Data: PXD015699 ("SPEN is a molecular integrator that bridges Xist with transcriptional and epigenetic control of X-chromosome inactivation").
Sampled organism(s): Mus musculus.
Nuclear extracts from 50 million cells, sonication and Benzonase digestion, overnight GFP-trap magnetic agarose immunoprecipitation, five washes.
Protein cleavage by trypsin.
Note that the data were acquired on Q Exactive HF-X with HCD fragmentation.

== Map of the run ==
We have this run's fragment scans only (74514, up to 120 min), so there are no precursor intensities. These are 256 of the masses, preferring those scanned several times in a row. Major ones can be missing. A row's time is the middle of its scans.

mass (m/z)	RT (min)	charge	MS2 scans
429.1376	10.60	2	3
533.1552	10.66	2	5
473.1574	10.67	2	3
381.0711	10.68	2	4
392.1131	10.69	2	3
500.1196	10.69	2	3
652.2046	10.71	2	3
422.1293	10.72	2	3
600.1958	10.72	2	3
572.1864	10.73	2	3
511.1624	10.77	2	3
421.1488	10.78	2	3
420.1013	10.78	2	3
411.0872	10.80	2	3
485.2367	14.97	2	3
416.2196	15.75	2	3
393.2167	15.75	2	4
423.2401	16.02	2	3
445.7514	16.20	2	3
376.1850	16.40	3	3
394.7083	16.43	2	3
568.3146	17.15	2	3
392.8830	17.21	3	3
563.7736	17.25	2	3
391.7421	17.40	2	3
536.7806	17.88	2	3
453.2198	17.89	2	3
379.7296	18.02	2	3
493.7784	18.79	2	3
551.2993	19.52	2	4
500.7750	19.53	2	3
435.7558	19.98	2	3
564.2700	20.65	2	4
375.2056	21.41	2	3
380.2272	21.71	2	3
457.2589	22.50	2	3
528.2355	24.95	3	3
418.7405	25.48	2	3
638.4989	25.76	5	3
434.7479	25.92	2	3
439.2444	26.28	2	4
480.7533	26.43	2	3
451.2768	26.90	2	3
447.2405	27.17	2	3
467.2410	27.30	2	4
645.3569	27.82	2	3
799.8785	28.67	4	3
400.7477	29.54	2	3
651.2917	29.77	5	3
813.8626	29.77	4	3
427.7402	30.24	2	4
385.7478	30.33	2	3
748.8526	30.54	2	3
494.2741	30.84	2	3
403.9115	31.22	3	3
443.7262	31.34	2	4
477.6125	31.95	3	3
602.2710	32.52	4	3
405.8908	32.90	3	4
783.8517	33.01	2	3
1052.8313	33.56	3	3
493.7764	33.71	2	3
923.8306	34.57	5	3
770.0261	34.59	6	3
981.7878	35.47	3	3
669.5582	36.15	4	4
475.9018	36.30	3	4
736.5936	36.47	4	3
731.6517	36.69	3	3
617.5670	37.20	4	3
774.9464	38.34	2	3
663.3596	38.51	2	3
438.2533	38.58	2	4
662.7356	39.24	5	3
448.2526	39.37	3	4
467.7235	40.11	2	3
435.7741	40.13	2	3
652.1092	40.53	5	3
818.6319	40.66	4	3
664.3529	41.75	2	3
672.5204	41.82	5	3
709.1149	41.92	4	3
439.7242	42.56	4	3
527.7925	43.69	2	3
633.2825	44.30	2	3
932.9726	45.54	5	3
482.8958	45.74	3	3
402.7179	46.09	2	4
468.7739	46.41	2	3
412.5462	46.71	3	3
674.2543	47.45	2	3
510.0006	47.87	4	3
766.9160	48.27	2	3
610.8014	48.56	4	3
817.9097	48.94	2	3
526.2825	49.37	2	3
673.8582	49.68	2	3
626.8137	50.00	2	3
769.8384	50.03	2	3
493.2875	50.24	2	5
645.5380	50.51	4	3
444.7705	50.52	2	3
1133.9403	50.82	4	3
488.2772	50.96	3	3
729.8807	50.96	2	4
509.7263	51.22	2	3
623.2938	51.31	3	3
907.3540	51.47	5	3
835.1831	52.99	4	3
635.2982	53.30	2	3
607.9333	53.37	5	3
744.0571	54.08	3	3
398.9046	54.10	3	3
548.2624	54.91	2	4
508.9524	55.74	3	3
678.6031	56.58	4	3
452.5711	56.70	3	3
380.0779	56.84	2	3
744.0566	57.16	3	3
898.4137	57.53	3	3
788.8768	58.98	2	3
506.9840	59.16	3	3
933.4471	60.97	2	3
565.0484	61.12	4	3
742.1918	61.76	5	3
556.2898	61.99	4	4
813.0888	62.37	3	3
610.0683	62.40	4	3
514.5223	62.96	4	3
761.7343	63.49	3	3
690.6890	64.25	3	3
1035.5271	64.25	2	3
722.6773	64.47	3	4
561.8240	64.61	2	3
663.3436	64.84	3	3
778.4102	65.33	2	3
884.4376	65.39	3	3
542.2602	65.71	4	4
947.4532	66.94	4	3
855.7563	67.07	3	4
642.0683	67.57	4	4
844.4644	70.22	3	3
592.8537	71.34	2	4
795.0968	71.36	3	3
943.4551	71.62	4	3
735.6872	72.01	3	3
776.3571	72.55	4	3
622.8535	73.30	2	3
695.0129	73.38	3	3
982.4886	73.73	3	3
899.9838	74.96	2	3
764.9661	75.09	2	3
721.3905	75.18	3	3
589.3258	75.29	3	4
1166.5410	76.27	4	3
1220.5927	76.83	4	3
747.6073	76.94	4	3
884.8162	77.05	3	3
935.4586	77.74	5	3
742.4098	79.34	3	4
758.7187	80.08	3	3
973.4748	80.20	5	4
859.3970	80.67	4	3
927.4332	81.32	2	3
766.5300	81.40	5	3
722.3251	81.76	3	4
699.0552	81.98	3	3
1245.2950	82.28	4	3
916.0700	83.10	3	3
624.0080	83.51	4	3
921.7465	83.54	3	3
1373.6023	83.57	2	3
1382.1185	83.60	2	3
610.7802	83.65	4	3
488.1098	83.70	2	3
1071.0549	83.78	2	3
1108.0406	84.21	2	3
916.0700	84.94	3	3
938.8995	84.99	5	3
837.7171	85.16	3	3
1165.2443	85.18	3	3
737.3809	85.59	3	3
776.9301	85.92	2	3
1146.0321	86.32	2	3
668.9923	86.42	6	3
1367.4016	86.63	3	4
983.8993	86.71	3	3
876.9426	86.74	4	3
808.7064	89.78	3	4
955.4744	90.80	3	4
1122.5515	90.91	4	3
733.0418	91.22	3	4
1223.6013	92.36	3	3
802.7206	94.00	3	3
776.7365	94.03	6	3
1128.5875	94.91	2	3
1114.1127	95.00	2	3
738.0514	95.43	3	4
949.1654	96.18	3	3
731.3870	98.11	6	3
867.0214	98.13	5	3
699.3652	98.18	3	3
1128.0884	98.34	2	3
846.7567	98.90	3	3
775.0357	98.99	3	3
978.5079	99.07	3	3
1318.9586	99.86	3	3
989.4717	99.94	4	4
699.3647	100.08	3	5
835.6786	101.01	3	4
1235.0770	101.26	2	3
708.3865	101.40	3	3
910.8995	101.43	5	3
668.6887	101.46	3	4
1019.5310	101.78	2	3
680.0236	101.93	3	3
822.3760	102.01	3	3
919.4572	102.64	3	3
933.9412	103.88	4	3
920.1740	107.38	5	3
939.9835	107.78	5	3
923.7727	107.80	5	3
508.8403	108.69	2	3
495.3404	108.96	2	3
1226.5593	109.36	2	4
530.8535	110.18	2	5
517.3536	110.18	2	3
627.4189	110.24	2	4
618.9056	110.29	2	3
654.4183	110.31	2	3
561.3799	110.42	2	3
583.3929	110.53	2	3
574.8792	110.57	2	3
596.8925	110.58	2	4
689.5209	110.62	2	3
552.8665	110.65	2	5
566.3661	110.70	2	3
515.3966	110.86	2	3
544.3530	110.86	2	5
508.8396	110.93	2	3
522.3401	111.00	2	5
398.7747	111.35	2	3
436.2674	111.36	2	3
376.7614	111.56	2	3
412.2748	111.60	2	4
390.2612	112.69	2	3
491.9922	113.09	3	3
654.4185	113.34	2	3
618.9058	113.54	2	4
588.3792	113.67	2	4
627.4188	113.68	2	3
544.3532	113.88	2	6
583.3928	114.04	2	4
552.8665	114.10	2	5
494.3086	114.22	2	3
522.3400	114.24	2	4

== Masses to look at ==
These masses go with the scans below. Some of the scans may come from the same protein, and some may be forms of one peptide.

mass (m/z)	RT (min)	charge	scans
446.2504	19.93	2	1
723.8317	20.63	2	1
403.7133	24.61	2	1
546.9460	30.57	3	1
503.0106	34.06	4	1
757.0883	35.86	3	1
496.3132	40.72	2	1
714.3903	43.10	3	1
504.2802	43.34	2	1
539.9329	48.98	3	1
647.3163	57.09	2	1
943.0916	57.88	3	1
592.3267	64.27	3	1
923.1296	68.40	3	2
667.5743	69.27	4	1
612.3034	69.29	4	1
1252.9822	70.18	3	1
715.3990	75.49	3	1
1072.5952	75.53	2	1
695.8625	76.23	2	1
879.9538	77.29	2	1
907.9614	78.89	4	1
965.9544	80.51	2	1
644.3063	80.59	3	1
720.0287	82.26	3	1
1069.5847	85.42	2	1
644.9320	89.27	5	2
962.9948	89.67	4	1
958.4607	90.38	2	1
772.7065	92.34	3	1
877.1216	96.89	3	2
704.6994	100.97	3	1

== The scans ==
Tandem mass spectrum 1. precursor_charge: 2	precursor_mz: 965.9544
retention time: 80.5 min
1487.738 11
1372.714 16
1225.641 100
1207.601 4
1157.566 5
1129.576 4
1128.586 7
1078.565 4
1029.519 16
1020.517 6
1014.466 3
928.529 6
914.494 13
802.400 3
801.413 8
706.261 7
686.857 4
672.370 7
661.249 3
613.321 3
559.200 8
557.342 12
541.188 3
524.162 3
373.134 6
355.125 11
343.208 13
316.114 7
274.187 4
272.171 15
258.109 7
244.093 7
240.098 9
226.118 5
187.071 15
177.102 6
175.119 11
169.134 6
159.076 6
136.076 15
Interpreted peaks:
175.119 y1
272.171 y2
343.208 y3
557.342 y5
672.370 y6
801.413 y7
914.494 y8
1029.519 y9
1128.586 y10
1225.641 y11
613.321 y11^2+
1372.714 y12
686.857 y12^2+
1487.738 y13
187.071 b2
316.114 b3
559.200 b5
706.261 b6
541.188 b5-H2O
159.076 a2
240.098 int(EQ-H2O)
244.093 int(QD)
258.109 int(EQ)
355.125 int(EQD-H2O)
373.134 int(EQD)
Proposed peptide: GEEQDFPVDLEDTIAPR, confident
From: DNA topoisomerase 2-alpha (Top2a, Q01320)

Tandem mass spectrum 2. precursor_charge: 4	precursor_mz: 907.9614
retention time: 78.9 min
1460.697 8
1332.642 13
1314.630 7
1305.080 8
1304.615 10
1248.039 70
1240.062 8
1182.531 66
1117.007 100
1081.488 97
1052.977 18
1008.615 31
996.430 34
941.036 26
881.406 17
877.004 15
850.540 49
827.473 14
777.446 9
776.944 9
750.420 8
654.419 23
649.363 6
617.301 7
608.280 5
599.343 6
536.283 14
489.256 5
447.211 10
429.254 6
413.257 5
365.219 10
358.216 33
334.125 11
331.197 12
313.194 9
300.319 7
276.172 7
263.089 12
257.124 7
Interpreted peaks:
776.944 y13^2+
827.473 y14^2+
877.004 y15^2+
941.036 y16^2+
777.446 y13^2+ M+1
Proposed peptide: GSASESPSASVAEATTTDVQVTPTALLQLDREQIR, possible
From: Ribosomal L1 domain-containing protein 1 (Rsl1d1, Q8BVY0), if the peptide is right
Likely co-fragmented peptide: AEMDLKELSESVQQQSAPVPLISPK (3+), giving y3 331.197, y6 654.419, y8 850.540, y10 1008.615, b12 1332.642, b13 1460.697

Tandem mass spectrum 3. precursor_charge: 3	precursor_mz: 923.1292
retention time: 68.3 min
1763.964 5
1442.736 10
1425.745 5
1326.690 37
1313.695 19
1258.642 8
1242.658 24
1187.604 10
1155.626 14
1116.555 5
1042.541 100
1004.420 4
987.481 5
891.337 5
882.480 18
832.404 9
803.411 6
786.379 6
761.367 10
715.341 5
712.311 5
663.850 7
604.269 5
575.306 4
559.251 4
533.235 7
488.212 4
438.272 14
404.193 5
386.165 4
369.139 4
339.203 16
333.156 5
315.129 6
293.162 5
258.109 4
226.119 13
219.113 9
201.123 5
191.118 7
Interpreted peaks:
1116.555 y10
1326.690 y12
663.850 y12^2+
1425.745 y13
1763.964 y16
882.480 y16^2+
201.123 b2
891.337 b8
1004.420 b9
339.203 int(IPQ)
438.272 int(PQLV)
Proposed peptide: VTEECEEAIPQLVPIGETPDKENVK, probable
From: Ribosomal L1 domain-containing protein 1 (Rsl1d1, Q8BVY0)

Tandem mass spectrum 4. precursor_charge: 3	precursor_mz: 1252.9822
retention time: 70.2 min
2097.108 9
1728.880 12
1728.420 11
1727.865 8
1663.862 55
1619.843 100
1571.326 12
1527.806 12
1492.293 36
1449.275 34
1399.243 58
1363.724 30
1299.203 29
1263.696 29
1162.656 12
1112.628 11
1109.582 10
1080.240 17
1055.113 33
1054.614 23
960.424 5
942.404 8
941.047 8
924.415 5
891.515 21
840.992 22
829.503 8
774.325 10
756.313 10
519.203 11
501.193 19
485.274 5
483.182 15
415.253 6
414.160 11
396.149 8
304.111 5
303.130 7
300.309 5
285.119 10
Interpreted peaks:
829.503 y6
415.253 y6^2+
840.992 y14^2+
891.515 y15^2+
941.047 y16^2+
1054.614 y18^2+
1162.656 y20^2+
1263.696 y22^2+
1299.203 y23^2+
1363.724 y24^2+
1399.243 y25^2+
1492.293 y27^2+
1527.806 y28^2+
1571.326 y29^2+
1619.843 y30^2+
303.130 b4
519.203 b6
774.325 b9
960.424 b11
1727.865 b34^2+
285.119 b4-H2O
414.160 b5-H2O
501.193 b6-H2O
756.313 b9-H2O
942.404 b11-H2O
304.111 int(SES)
1055.113 y18^2+ M+1
Proposed peptide: GSASESPSASVAEATTTDVQVTPTALLQLDREQIRK, probable
From: Ribosomal L1 domain-containing protein 1 (Rsl1d1, Q8BVY0)

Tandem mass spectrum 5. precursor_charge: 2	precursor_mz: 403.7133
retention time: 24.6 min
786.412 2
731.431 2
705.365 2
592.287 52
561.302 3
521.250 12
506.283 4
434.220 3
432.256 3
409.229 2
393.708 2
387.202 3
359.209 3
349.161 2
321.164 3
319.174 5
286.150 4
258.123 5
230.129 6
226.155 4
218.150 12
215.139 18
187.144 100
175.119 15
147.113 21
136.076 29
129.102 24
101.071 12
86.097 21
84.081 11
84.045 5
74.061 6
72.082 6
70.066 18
Interpreted peaks:
175.119 y1
434.220 y3
521.250 y4
592.287 y5
705.365 y6
215.139 b2
286.150 y2-NH3
74.061 a1
187.144 a2
84.045 imm(Q-NH3)
86.097 imm(L/I)
101.071 imm(Q)
Proposed peptide: TLASMQR, confident
From: Integrator complex subunit 2 (Ints2, Q80UK8)

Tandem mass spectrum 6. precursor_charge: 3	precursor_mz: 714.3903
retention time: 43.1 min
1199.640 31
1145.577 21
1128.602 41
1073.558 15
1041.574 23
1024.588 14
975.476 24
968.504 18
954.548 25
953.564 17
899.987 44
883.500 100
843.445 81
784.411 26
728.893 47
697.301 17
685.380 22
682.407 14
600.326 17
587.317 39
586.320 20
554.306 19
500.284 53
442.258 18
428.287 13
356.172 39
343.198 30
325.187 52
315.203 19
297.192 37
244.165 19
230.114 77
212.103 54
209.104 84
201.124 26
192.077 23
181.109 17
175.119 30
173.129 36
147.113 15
Interpreted peaks:
147.113 y1
500.284 y5
587.317 y6
883.500 y9
442.258 y9^2+
954.548 y10
1041.574 y11
1128.602 y12
1199.640 y13
600.326 y13^2+
728.893 y16^2+
843.445 y18^2+
899.987 y19^2+
230.114 b3
343.198 b4
784.411 y17-NH3^2+
212.103 b3-H2O
325.187 b4-H2O
315.203 a4
173.129 int(SL-CO)
201.124 int(SL)
297.192 int(PAK)
Proposed peptide: AASLLTQSGLASSAPAKSPGAQK, confident
From: a variant or close relative of Ribosomal L1 domain-containing protein 1 (Rsl1d1, Q8BVY0)

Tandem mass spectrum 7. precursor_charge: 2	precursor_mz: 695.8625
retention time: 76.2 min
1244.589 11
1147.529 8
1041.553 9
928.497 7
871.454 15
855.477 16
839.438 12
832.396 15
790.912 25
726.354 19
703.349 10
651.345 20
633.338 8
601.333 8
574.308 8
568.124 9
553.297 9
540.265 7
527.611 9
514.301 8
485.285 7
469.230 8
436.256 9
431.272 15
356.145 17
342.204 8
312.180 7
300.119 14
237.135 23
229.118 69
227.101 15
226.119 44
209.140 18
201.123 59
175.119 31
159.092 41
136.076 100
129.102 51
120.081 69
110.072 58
Interpreted peaks: nothing assigned
Proposed peptide: no confident match

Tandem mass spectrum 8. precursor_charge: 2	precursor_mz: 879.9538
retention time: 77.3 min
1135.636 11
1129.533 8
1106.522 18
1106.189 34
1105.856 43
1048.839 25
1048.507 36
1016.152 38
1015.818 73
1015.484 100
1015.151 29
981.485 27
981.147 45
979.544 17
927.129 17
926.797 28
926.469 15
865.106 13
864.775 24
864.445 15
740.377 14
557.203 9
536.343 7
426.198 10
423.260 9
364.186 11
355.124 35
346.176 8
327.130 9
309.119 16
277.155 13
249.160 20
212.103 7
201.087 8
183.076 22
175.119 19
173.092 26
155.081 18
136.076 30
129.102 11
Interpreted peaks:
423.260 y3
536.343 y4
979.544 y9
1135.636 y11
277.155 b2
364.186 b3
129.102 y1-H2O
346.176 b3-H2O
249.160 a2
136.076 imm(Y)
Proposed peptide: LYSMEGVGTDAVIYLK, probable
From: [Pyruvate dehydrogenase (acetyl-transferring)] kinase isozyme 3, mitochondrial (Pdk3, Q922H2)

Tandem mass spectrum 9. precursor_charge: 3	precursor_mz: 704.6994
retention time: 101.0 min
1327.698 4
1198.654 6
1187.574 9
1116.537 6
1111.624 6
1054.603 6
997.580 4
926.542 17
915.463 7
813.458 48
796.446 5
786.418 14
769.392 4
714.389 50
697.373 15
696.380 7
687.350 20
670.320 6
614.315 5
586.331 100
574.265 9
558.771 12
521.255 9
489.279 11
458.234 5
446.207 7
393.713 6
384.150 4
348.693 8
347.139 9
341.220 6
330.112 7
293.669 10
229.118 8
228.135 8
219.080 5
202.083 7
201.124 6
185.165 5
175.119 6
Interpreted peaks: nothing assigned
Proposed peptide: no peptide assigned

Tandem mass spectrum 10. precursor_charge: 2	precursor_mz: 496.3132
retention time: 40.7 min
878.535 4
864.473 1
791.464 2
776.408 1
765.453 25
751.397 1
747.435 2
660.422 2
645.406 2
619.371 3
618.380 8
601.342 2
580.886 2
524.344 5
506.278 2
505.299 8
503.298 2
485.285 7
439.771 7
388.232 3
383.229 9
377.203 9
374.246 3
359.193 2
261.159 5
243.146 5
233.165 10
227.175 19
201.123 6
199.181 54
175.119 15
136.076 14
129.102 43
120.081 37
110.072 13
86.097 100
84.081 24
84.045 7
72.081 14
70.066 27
Interpreted peaks:
377.203 y3
505.299 y4
618.380 y5
765.453 y6
383.229 y6^2+
878.535 y7
439.771 y7^2+
227.175 b2
374.246 b3
129.102 y1-H2O
359.193 y3-H2O
747.435 y6-H2O
199.181 a2
233.165 int(LF-CO)
261.159 int(LF)
84.045 imm(E-H2O)
84.081 imm(K-NH3)
86.097 imm(L/I)
120.081 imm(F)
Proposed peptide: LLFLKTEK, confident
From: Ribosomal L1 domain-containing protein 1 (Rsl1d1, Q8BVY0)

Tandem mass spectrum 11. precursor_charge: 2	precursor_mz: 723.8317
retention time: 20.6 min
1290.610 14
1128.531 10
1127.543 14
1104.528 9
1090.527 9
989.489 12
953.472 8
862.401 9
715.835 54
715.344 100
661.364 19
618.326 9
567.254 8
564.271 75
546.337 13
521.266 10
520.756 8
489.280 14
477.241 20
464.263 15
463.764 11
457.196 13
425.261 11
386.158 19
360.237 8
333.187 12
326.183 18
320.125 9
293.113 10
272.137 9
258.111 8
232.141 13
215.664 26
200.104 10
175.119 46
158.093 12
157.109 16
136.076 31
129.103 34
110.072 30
Interpreted peaks:
175.119 y1
232.141 y2
489.280 y5
618.326 y6
862.401 y8
157.109 y1-H2O
158.093 y1-NH3
272.137 y3-NH3
1128.531 y10-H2O
Proposed peptide: NGERQDEESLGGR, probable
From: Integrator complex subunit 2 (Ints2, Q80UK8)

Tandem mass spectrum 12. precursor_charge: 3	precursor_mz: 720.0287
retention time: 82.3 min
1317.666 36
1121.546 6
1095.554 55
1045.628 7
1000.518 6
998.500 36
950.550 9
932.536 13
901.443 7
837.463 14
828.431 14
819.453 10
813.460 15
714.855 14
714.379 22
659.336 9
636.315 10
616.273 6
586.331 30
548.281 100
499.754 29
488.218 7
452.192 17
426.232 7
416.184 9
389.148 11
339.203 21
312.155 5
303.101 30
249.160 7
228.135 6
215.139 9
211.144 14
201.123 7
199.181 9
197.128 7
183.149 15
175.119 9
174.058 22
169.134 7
Interpreted peaks:
1121.546 y9
1317.666 y11
659.336 y11^2+
828.431 y14^2+
174.058 b1
303.101 b2
416.184 b3
714.855 y12-NH3^2+
339.203 int(PLQ)
426.232 int(SPLQ)
488.218 int(ENML)
Proposed peptide: [Acetyl]-MELSPLQPVNENMLMNKK, probable
From: DNA topoisomerase 2-alpha (Top2a, Q01320)
Likely co-fragmented peptide: QPWGLAALLLPPGSGHTSLSR (3+), giving y1 175.119, b8 837.463, y9 901.443, b9 950.550, y10 998.500, y11 1095.554

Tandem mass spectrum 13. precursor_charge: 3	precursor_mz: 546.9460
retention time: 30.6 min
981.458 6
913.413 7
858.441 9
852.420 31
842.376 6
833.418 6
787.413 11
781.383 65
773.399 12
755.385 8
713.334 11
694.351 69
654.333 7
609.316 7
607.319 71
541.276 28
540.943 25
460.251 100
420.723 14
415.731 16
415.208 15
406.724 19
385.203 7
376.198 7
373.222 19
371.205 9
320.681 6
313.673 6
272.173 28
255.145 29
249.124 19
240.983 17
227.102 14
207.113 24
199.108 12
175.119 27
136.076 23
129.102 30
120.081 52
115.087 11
Interpreted peaks:
175.119 y1
272.173 y2
373.222 y3
460.251 y4
607.319 y5
694.351 y6
781.383 y7
852.420 y8
981.458 y9
755.385 y13^2+
787.413 b6
858.441 b7
255.145 y2-NH3
415.208 b3-H2O
320.681 b5-H2O^2+
385.203 b6-H2O^2+
420.723 b7-H2O^2+
249.124 a2
540.943 precursor-H2O^3+
541.276 precursor-NH3^3+
199.108 int(TP)
227.102 int(PE)
120.081 imm(F)
Proposed peptide: EFRKPEASSFSTPR, confident
From: Ribosomal L1 domain-containing protein 1 (Rsl1d1, Q8BVY0)

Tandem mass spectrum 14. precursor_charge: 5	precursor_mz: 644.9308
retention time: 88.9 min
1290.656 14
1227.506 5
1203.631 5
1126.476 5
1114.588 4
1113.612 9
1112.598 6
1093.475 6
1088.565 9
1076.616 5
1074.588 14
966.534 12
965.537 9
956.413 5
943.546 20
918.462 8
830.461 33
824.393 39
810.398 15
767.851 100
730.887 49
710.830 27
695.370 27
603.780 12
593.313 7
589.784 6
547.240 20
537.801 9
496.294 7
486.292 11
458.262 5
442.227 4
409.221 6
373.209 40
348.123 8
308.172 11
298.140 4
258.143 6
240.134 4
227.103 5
Interpreted peaks:
373.209 y3
486.292 y4
830.461 y7
943.546 y8
1074.588 y9
537.801 y9^2+
1203.631 y10
1290.656 y11
695.370 y12^2+
730.887 y13^2+
308.172 b3
409.221 b4
956.413 b9
1093.475 b10
547.240 b10^2+
603.780 b11^2+
710.830 b13^2+
767.851 b14^2+
824.393 b15^2+
258.143 y2-H2O
593.313 y10-H2O^2+
227.103 int(PE)
348.123 int(SEM)
442.227 int(IVDN)
458.262 int(LSEK)
Proposed peptide: IGHTGMETEHIVDNILAVSEMLSEKLPEK, confident
From: Ribosomal L1 domain-containing protein 1 (Rsl1d1, Q8BVY0)

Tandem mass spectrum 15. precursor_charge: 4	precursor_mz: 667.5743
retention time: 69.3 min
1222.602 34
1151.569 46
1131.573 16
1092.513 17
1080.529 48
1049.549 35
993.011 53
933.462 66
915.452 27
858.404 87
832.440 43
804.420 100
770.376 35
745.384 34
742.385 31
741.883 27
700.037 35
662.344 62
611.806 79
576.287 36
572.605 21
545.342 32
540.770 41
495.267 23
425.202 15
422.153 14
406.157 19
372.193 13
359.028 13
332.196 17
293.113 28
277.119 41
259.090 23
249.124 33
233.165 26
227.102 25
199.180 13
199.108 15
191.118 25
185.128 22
Interpreted peaks:
495.267 y4
770.376 y7
858.404 y14^2+
572.605 y14^3+
425.202 b4-NH3
Proposed peptide: QEIAFYSLPEFEEWKSSTPNHK, possible
From: DNA topoisomerase 2-alpha (Top2a, Q01320), if the peptide is right

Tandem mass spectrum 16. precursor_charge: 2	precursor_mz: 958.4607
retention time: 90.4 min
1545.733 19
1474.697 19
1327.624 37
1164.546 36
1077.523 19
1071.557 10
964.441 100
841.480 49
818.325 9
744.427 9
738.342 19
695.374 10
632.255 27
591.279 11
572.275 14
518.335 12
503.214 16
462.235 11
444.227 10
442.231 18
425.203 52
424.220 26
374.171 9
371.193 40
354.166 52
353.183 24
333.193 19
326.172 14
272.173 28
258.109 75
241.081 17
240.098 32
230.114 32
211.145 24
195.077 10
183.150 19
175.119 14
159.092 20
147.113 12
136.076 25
Interpreted peaks:
147.113 y1
333.193 y2
462.235 y3
591.279 y4
738.342 y5
964.441 y7
1077.523 y8
1327.624 y10
1474.697 y11
1545.733 y12
258.109 b2
371.193 b3
442.231 b4
444.227 y3-H2O
240.098 b2-H2O
241.081 b2-NH3
353.183 b3-H2O
354.166 b3-NH3
424.220 b4-H2O
425.203 b4-NH3
572.275 b5-NH3
230.114 a2
183.150 int(LP-CO)
211.145 int(LP)
374.171 int(PEF)
503.214 int(PEFE)
632.255 int(PEFEE)
136.076 imm(Y)
159.092 imm(W)
Proposed peptide: QEIAFYSLPEFEEWK, confident
From: DNA topoisomerase 2-alpha (Top2a, Q01320)

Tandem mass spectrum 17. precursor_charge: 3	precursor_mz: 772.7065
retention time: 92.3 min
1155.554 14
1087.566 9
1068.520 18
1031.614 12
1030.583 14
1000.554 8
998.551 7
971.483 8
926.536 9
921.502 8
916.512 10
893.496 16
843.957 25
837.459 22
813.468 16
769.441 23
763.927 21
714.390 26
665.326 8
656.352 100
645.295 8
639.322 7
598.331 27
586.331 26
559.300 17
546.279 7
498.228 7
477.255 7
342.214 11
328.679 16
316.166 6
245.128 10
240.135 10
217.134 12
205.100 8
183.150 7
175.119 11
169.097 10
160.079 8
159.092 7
Interpreted peaks:
477.255 y4
971.483 y8
1068.520 y9
1155.554 y10
205.100 a2
Proposed peptide: MTPEGTGLQFVSPFAFEAMQK, possible
From: Integrator complex subunit 2 (Ints2, Q80UK8), if the peptide is right
Likely co-fragmented peptide: GTKPFKPLEQLMGVFPAASGNFLPPTWR (4+), giving y1 175.119, y4 559.300, y5 656.352, y6 769.441, y9 1087.566

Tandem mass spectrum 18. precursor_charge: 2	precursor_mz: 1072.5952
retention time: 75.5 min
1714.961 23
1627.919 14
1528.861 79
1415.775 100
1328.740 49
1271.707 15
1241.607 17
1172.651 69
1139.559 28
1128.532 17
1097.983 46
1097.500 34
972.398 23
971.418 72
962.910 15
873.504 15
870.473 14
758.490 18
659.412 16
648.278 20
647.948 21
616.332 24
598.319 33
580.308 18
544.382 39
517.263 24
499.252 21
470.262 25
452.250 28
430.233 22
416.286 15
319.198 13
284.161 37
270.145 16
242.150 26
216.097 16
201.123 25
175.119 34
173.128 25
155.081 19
Interpreted peaks:
416.286 y4
544.382 y5
659.412 y6
758.490 y7
873.504 y8
1172.651 y11
1328.740 y13
1415.775 y14
1528.861 y15
1627.919 y16
1714.961 y17
430.233 b4
517.263 b5
616.332 b6
284.161 b3-H2O
499.252 b5-H2O
598.319 b6-H2O
173.128 int(IS-CO)
201.123 int(IS)
216.097 int(QS)
242.150 int(LQ)
Proposed peptide: STLQSVISGVGELDVDKGLVK, confident
From: Centrosomal protein of 41 kDa (Cep41, Q99NF3)

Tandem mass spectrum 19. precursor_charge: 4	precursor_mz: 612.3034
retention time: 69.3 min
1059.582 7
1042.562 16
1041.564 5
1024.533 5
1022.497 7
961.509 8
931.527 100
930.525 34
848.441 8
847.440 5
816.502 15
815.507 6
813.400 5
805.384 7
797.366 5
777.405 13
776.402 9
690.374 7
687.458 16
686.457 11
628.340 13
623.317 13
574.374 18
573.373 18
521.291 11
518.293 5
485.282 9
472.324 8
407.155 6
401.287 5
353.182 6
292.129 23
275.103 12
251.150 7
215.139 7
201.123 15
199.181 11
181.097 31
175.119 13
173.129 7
Interpreted peaks:
797.366 y7
1024.533 y9
813.400 y15^2+
251.150 b2
623.317 b6
201.123 y2-NH3
Proposed peptide: HIGSIDPTCNVADVVKDAYETAK, possible
From: [Pyruvate dehydrogenase (acetyl-transferring)] kinase isozyme 3, mitochondrial (Pdk3, Q922H2), if the peptide is right

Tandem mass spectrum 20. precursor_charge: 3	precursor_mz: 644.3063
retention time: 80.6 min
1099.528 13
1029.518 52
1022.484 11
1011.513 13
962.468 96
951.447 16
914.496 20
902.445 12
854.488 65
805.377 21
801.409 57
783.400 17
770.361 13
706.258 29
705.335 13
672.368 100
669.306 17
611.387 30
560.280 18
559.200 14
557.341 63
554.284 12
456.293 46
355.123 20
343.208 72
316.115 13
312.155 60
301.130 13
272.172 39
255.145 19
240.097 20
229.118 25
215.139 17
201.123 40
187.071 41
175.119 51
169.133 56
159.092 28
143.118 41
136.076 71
The same neutral mass as scan 1, in a different charge state and at about the same time. Shared peaks include that scan's y1, y2, y3, y5, y6, y7, y8 and y9.
Interpreted peaks:
175.119 y1
272.172 y2
343.208 y3
456.293 y4
557.341 y5
672.368 y6
801.409 y7
914.496 y8
1029.518 y9
187.071 b2
316.115 b3
559.200 b5
255.145 y2-NH3
783.400 y7-H2O
1011.513 y9-H2O
201.123 int(DL-CO)
215.139 int(TI)
229.118 int(DL)
312.155 int(PVD)
554.284 int(PVDLE)
669.306 int(PVDLED)
Proposed peptide: GEEQDFPVDLEDTIAPR, confident
From: DNA topoisomerase 2-alpha (Top2a, Q01320)
Likely co-fragmented peptide: LRLIDWGLAEFYHPGQEYNVR (4+), giving b5 611.387, b7 854.488, y8 962.468, y9 1099.528

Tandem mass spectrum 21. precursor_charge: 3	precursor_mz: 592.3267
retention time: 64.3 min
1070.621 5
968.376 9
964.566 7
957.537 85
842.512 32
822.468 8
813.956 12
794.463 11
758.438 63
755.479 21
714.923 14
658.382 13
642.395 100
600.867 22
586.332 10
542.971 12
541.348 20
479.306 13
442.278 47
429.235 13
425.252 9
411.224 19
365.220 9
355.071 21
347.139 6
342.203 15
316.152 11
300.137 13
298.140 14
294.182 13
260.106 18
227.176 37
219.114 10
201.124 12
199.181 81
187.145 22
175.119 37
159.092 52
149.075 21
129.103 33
Interpreted peaks:
175.119 y1
479.306 y8^2+
600.867 y10^2+
658.382 y11^2+
714.923 y12^2+
758.438 y13^2+
822.468 y14^2+
260.106 b2
347.139 b3
813.956 y14-NH3^2+
298.140 int(SLD-H2O)
316.152 int(SLD)
Proposed peptide: MQSLDKDIVALMVRR, confident
From: DNA topoisomerase 2-alpha (Top2a, Q01320)

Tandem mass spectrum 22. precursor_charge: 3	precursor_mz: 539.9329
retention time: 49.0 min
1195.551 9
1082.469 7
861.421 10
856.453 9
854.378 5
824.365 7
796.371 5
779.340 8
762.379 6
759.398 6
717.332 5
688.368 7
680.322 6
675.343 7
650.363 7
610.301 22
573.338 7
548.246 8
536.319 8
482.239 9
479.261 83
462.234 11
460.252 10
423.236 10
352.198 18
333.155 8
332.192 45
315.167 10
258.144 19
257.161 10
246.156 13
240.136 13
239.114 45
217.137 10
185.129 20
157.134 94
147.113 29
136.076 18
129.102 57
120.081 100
Interpreted peaks: nothing assigned
Proposed peptide: not identified

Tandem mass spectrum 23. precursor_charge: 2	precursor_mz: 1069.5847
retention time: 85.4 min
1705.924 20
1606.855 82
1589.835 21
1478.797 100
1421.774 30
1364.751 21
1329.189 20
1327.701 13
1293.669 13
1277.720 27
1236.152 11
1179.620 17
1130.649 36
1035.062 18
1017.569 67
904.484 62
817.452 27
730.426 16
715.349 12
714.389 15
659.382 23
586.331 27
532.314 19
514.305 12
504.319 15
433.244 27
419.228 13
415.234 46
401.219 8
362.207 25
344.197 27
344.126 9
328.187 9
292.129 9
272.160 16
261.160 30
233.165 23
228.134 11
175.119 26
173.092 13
Interpreted peaks:
175.119 y1
659.382 y6
730.426 y7
817.452 y8
904.484 y9
1017.569 y10
1130.649 y11
1277.720 y12
1364.751 y13
1421.774 y14
1478.797 y15
1606.855 y16
1705.924 y17
261.160 b2
362.207 b3
433.244 b4
532.314 b5
1589.835 y16-NH3
344.197 b3-H2O
415.234 b4-H2O
514.305 b5-H2O
233.165 a2
504.319 a5
173.092 int(TA)
228.134 int(VQ)
272.160 int(TAV)
292.129 int(GSF)
Proposed peptide: FLTAVQGGSFILSSAGSQLVR, likely

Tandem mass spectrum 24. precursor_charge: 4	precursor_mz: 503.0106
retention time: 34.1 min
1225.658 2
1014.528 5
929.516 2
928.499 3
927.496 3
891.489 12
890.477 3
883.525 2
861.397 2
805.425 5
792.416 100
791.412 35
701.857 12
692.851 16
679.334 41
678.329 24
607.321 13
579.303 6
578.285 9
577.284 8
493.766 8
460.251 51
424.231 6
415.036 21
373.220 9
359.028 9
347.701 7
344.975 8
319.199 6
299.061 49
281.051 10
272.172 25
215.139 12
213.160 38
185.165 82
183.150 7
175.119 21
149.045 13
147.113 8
Relative to scan 13, this peptide measures about 370.20 Da heavier. The peaks in common include that scan's y1, y2, y3, y4 and y5.
Interpreted peaks:
175.119 y1
272.172 y2
373.220 y3
460.251 y4
607.321 y5
579.303 b9^2+
701.857 b12^2+
692.851 b12-H2O^2+
Proposed peptide: DVREFRKPEASSFSTPR, probable
From: a variant or close relative of Ribosomal L1 domain-containing protein 1 (Rsl1d1, Q8BVY0)
Likely co-fragmented peptide: LVITEETAK (2+), giving y1 147.113, b2 213.160, y3 319.199, y5 577.284, y6 678.329, y7 791.412, y8 890.477

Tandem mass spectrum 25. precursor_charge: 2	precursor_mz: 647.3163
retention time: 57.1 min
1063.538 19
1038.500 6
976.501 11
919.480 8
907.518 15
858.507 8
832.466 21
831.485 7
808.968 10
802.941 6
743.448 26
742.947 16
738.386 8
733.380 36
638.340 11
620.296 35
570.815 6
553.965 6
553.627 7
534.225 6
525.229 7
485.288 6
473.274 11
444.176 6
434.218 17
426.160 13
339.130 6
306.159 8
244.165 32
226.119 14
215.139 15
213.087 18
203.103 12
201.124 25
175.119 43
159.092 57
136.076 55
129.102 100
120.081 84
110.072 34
Interpreted peaks:
175.119 y1
306.159 y2
434.218 y3
620.296 y4
733.380 y5
919.480 y7
976.501 y8
1063.538 y9
213.087 b2-H2O
444.176 b5-H2O
203.103 a2
159.092 imm(W)
Proposed peptide: ETSGSVLWQMR, confident
From: Integrator complex subunit 2 (Ints2, Q80UK8)

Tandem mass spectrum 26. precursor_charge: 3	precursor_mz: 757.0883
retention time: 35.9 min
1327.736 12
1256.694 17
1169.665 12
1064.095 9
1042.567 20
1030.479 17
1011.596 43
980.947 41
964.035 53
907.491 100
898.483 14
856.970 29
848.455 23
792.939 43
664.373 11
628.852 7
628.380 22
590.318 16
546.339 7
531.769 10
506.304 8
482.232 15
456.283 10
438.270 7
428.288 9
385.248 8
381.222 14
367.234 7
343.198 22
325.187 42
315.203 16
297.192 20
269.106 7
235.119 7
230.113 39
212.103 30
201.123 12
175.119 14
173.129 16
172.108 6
Against scan 6, this peptide measures about 128.09 Da heavier. Shared peaks include that scan's b3 and b4. Shifted by that mass, divided by the ion's charge: scan 6's y5 to 628.380 (y6 here), y9 to 1011.596 (y10 here), y9^2+ to 506.304 (y10^2+ here), y11 to 1169.665 (y12 here), y12 to 1256.694 (y13 here).
Interpreted peaks:
628.380 y6
1011.596 y10
506.304 y10^2+
1169.665 y12
1256.694 y13
628.852 y13^2+
1327.736 y14
664.373 y14^2+
792.939 y17^2+
856.970 y18^2+
907.491 y19^2+
964.035 y20^2+
1064.095 y22^2+
230.113 b3
343.198 b4
456.283 b5
898.483 b20^2+
848.455 y18-NH3^2+
212.103 b3-H2O
325.187 b4-H2O
438.270 b5-H2O
315.203 a4
428.288 a5
173.129 int(SL-CO)
201.123 int(SL)
297.192 int(PAK)
385.248 int(ASLL)
Proposed peptide: AASLLTQSGLASSAPAKSPGAQKK, confident
From: a variant or close relative of Ribosomal L1 domain-containing protein 1 (Rsl1d1, Q8BVY0)

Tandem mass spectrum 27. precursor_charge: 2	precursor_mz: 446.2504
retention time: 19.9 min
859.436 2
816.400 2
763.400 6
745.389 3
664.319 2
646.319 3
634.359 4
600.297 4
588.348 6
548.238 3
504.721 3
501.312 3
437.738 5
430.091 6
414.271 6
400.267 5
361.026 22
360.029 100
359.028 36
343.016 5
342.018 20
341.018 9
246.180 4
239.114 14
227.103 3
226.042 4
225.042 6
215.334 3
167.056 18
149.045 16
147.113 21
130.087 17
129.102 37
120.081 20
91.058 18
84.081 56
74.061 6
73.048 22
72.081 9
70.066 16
Interpreted peaks:
147.113 y1
246.180 y2
414.271 y4
634.359 y6
763.400 y7
646.319 b6
745.389 b7
129.102 y1-H2O
130.087 y1-NH3
437.738 precursor-NH3^2+
70.066 imm(P)
72.081 imm(V)
84.081 imm(K-NH3)
Proposed peptide: KEGYPAVK, confident
From: [Pyruvate dehydrogenase (acetyl-transferring)] kinase isozyme 3, mitochondrial (Pdk3, Q922H2)
Likely co-fragmented peptide: KPEASSFSTPRK (3+), giving y3 400.267, y4 501.312, y5 588.348, b6 600.297

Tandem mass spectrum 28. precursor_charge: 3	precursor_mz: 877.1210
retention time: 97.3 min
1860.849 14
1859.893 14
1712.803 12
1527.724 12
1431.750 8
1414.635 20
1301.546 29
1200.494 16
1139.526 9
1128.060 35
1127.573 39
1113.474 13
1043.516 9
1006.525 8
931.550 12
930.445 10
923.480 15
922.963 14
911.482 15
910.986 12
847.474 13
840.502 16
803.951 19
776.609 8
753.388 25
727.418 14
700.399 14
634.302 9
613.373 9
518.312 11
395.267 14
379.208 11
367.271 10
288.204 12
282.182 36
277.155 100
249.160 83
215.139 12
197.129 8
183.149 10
Interpreted peaks:
634.302 y5
1113.474 y9
1200.494 y10
1301.546 y11
1414.635 y12
1527.724 y13
1712.803 y15
1859.893 y16
930.445 y16^2+
1043.516 y18^2+
1127.573 y20^2+
277.155 b2
249.160 a2
197.129 int(VP)
215.139 int(LT)
282.182 int(PAL)
395.267 int(PALI)
Proposed peptide: IYVPALIFGQLLTSSNYDDDEKK, confident
From: DNA topoisomerase 2-alpha (Top2a, Q01320)

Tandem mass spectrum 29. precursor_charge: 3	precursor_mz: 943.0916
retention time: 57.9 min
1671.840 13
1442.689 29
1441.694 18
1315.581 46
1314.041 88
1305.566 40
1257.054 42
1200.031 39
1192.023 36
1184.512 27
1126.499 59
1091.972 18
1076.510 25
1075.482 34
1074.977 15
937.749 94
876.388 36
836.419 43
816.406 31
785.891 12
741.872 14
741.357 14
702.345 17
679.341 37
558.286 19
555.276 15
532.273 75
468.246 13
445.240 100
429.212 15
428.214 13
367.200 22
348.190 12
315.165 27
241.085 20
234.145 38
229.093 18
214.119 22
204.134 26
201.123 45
Interpreted peaks: nothing assigned
Proposed peptide: unknown
Seems to contain ions of: NVTKDHIMEIFSTYGK (2+), giving y2 204.134, b2 214.119, b3 315.165, y3 367.200, y4 468.246, y5 555.276, b5 558.286, y6 702.345

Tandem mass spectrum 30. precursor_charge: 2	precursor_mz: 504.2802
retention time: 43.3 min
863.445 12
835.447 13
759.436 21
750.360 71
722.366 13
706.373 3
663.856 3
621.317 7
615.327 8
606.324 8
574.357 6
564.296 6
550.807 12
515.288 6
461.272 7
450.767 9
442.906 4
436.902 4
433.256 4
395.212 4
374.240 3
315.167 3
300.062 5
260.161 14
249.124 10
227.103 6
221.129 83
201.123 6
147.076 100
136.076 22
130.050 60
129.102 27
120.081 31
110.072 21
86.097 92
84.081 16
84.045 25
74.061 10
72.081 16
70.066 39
Interpreted peaks:
374.240 y3
461.272 y4
574.357 y5
759.436 y7
249.124 b2
129.102 y1-H2O
74.061 a1
221.129 a2
315.167 int(LSN)
84.045 imm(Q-NH3)
84.081 imm(K-NH3)
86.097 imm(L/I)
120.081 imm(F)
Proposed peptide: TFGQLSNLK, confident
From: PR domain zinc finger protein 1 (Prdm1, Q60636)
Likely co-fragmented peptide: RLYMGEIQ (2+), giving y1 147.076, y2 260.161, b3 433.256, b4 564.296, b5 621.317, b6 750.360, b7 863.445

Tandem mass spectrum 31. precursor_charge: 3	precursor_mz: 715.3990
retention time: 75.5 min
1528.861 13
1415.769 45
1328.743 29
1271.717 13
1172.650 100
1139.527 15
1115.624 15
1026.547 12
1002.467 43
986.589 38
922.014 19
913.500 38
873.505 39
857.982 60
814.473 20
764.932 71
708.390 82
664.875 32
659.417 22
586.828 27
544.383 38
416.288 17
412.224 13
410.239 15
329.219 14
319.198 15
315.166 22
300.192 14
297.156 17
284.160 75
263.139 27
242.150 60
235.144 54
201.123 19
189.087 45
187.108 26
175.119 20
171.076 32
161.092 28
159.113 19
The same neutral mass as scan 18, in a different charge state and at about the same time. Shared peaks include that scan's y4, y5, y6, y8, y11, y13, y14 and y15.
Interpreted peaks:
416.288 y4
544.383 y5
659.417 y6
873.505 y8
986.589 y9
1115.624 y10
1172.650 y11
586.828 y11^2+
1271.717 y12
1328.743 y13
664.875 y13^2+
1415.769 y14
708.390 y14^2+
1528.861 y15
764.932 y15^2+
814.473 y16^2+
857.982 y17^2+
922.014 y18^2+
189.087 b2
913.500 y18-NH3^2+
171.076 b2-H2O
284.160 b3-H2O
412.224 b4-H2O
161.092 a2
159.113 int(SV-CO)
187.108 int(SV)
201.123 int(IS)
242.150 int(LQ)
297.156 int(QSV-H2O)
300.192 int(SVI)
315.166 int(QSV)
Proposed peptide: STLQSVISGVGELDVDKGLVK, confident
From: Centrosomal protein of 41 kDa (Cep41, Q99NF3)

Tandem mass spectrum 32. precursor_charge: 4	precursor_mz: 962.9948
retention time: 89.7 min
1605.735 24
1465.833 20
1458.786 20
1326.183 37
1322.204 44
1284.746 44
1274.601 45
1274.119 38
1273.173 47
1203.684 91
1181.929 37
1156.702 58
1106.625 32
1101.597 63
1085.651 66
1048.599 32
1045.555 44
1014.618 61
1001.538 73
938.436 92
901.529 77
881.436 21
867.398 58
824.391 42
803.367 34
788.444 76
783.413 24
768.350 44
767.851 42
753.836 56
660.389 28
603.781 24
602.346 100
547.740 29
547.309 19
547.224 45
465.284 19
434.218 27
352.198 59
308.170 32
Against scan 14, this peptide measures about 628.33 Da heavier. Recurring here: scan 14's b3, b11^2+, b14^2+ and b15^2+. Moved by the same mass: scan 14's y3 to 1001.538 (y8 here), y7 to 1458.786 (y12 here).
Interpreted peaks:
1001.538 y8
1458.786 y12
1101.597 y19^2+
1322.204 y23^2+
308.170 b3
603.781 b11^2+
767.851 b14^2+
824.391 b15^2+
768.350 b14^2+ M+1
Proposed peptide: IGHTGMETEHIVDNILAVSEMLSEKLPEKWQSVK, possible
From: Ribosomal L1 domain-containing protein 1 (Rsl1d1, Q8BVY0), if the peptide is right
Likely co-fragmented peptide: THLLSAAQGHMDEDVQAALLQIIQMR (3+), giving b3 352.198, y3 434.218, b4 465.284, y5 660.389, y6 788.444, y7 901.529, y9 1085.651, y11 1284.746, b15 1605.735

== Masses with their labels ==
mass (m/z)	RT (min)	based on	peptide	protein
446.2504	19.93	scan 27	KEGYPAVK	Pdk3
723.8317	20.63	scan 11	NGERQDEESLGGR	Ints2
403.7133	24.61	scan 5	TLASMQR	Ints2
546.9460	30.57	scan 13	EFRKPEASSFSTPR	Rsl1d1
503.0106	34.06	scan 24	DVREFRKPEASSFSTPR	a variant or close relative of Rsl1d1
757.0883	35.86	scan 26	AASLLTQSGLASSAPAKSPGAQKK	a variant or close relative of Rsl1d1
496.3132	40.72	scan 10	LLFLKTEK	Rsl1d1
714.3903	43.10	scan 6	AASLLTQSGLASSAPAKSPGAQK	a variant or close relative of Rsl1d1
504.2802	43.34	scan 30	TFGQLSNLK	Prdm1
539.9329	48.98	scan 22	unassigned	-
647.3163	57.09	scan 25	ETSGSVLWQMR	Ints2
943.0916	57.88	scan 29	unassigned	-
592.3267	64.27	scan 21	MQSLDKDIVALMVRR	Top2a
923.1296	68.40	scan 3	VTEECEEAIPQLVPIGETPDKENVK	Rsl1d1
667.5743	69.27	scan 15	QEIAFYSLPEFEEWKSSTPNHK (uncertain)	Top2a, if the peptide is right
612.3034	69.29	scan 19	HIGSIDPTCNVADVVKDAYETAK (uncertain)	Pdk3, if the peptide is right
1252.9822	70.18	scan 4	GSASESPSASVAEATTTDVQVTPTALLQLDREQIRK	Rsl1d1
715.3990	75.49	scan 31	STLQSVISGVGELDVDKGLVK	Cep41
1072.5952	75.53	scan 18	STLQSVISGVGELDVDKGLVK	Cep41
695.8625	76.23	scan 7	unassigned	-
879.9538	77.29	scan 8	LYSMEGVGTDAVIYLK	Pdk3
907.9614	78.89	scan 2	GSASESPSASVAEATTTDVQVTPTALLQLDREQIR (uncertain)	Rsl1d1, if the peptide is right
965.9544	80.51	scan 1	GEEQDFPVDLEDTIAPR	Top2a
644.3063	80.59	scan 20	GEEQDFPVDLEDTIAPR	Top2a
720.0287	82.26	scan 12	[Acetyl]-MELSPLQPVNENMLMNKK	Top2a
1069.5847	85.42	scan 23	FLTAVQGGSFILSSAGSQLVR (uncertain)	-
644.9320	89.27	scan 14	IGHTGMETEHIVDNILAVSEMLSEKLPEK	Rsl1d1
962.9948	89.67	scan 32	IGHTGMETEHIVDNILAVSEMLSEKLPEKWQSVK (uncertain)	Rsl1d1, if the peptide is right
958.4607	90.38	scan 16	QEIAFYSLPEFEEWK	Top2a
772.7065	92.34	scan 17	MTPEGTGLQFVSPFAFEAMQK (uncertain)	Ints2, if the peptide is right
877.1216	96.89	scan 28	IYVPALIFGQLLTSSNYDDDEKK	Top2a
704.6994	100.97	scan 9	unassigned	-

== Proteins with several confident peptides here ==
- Scans 1, 12, 16, 20, 21 and 28: 5 peptides of DNA topoisomerase 2-alpha (Top2a, Q01320). These scans cover residues 1-18, 134-156, 227-241, 584-598 and 1489-1505 of its 1528 residues. Scan 15 may belong here too.
- Scans 3, 4, 6, 10, 13, 14, 24 and 26: 8 peptides of Ribosomal L1 domain-containing protein 1 (Rsl1d1, Q8BVY0) or of its close relatives. Scans 2 and 32 may belong here too.
- Scans 5, 11 and 25: 3 peptides of Integrator complex subunit 2 (Ints2, Q80UK8). These scans cover residues 225-237, 323-333 and 661-667 of its 1198 residues. Scan 17 may belong here too.
- Scans 8 and 27: 2 peptides of [Pyruvate dehydrogenase (acetyl-transferring)] kinase isozyme 3, mitochondrial (Pdk3, Q922H2). These scans cover residues 264-271 and 344-359 of its 415 residues. Scan 19 may belong here too.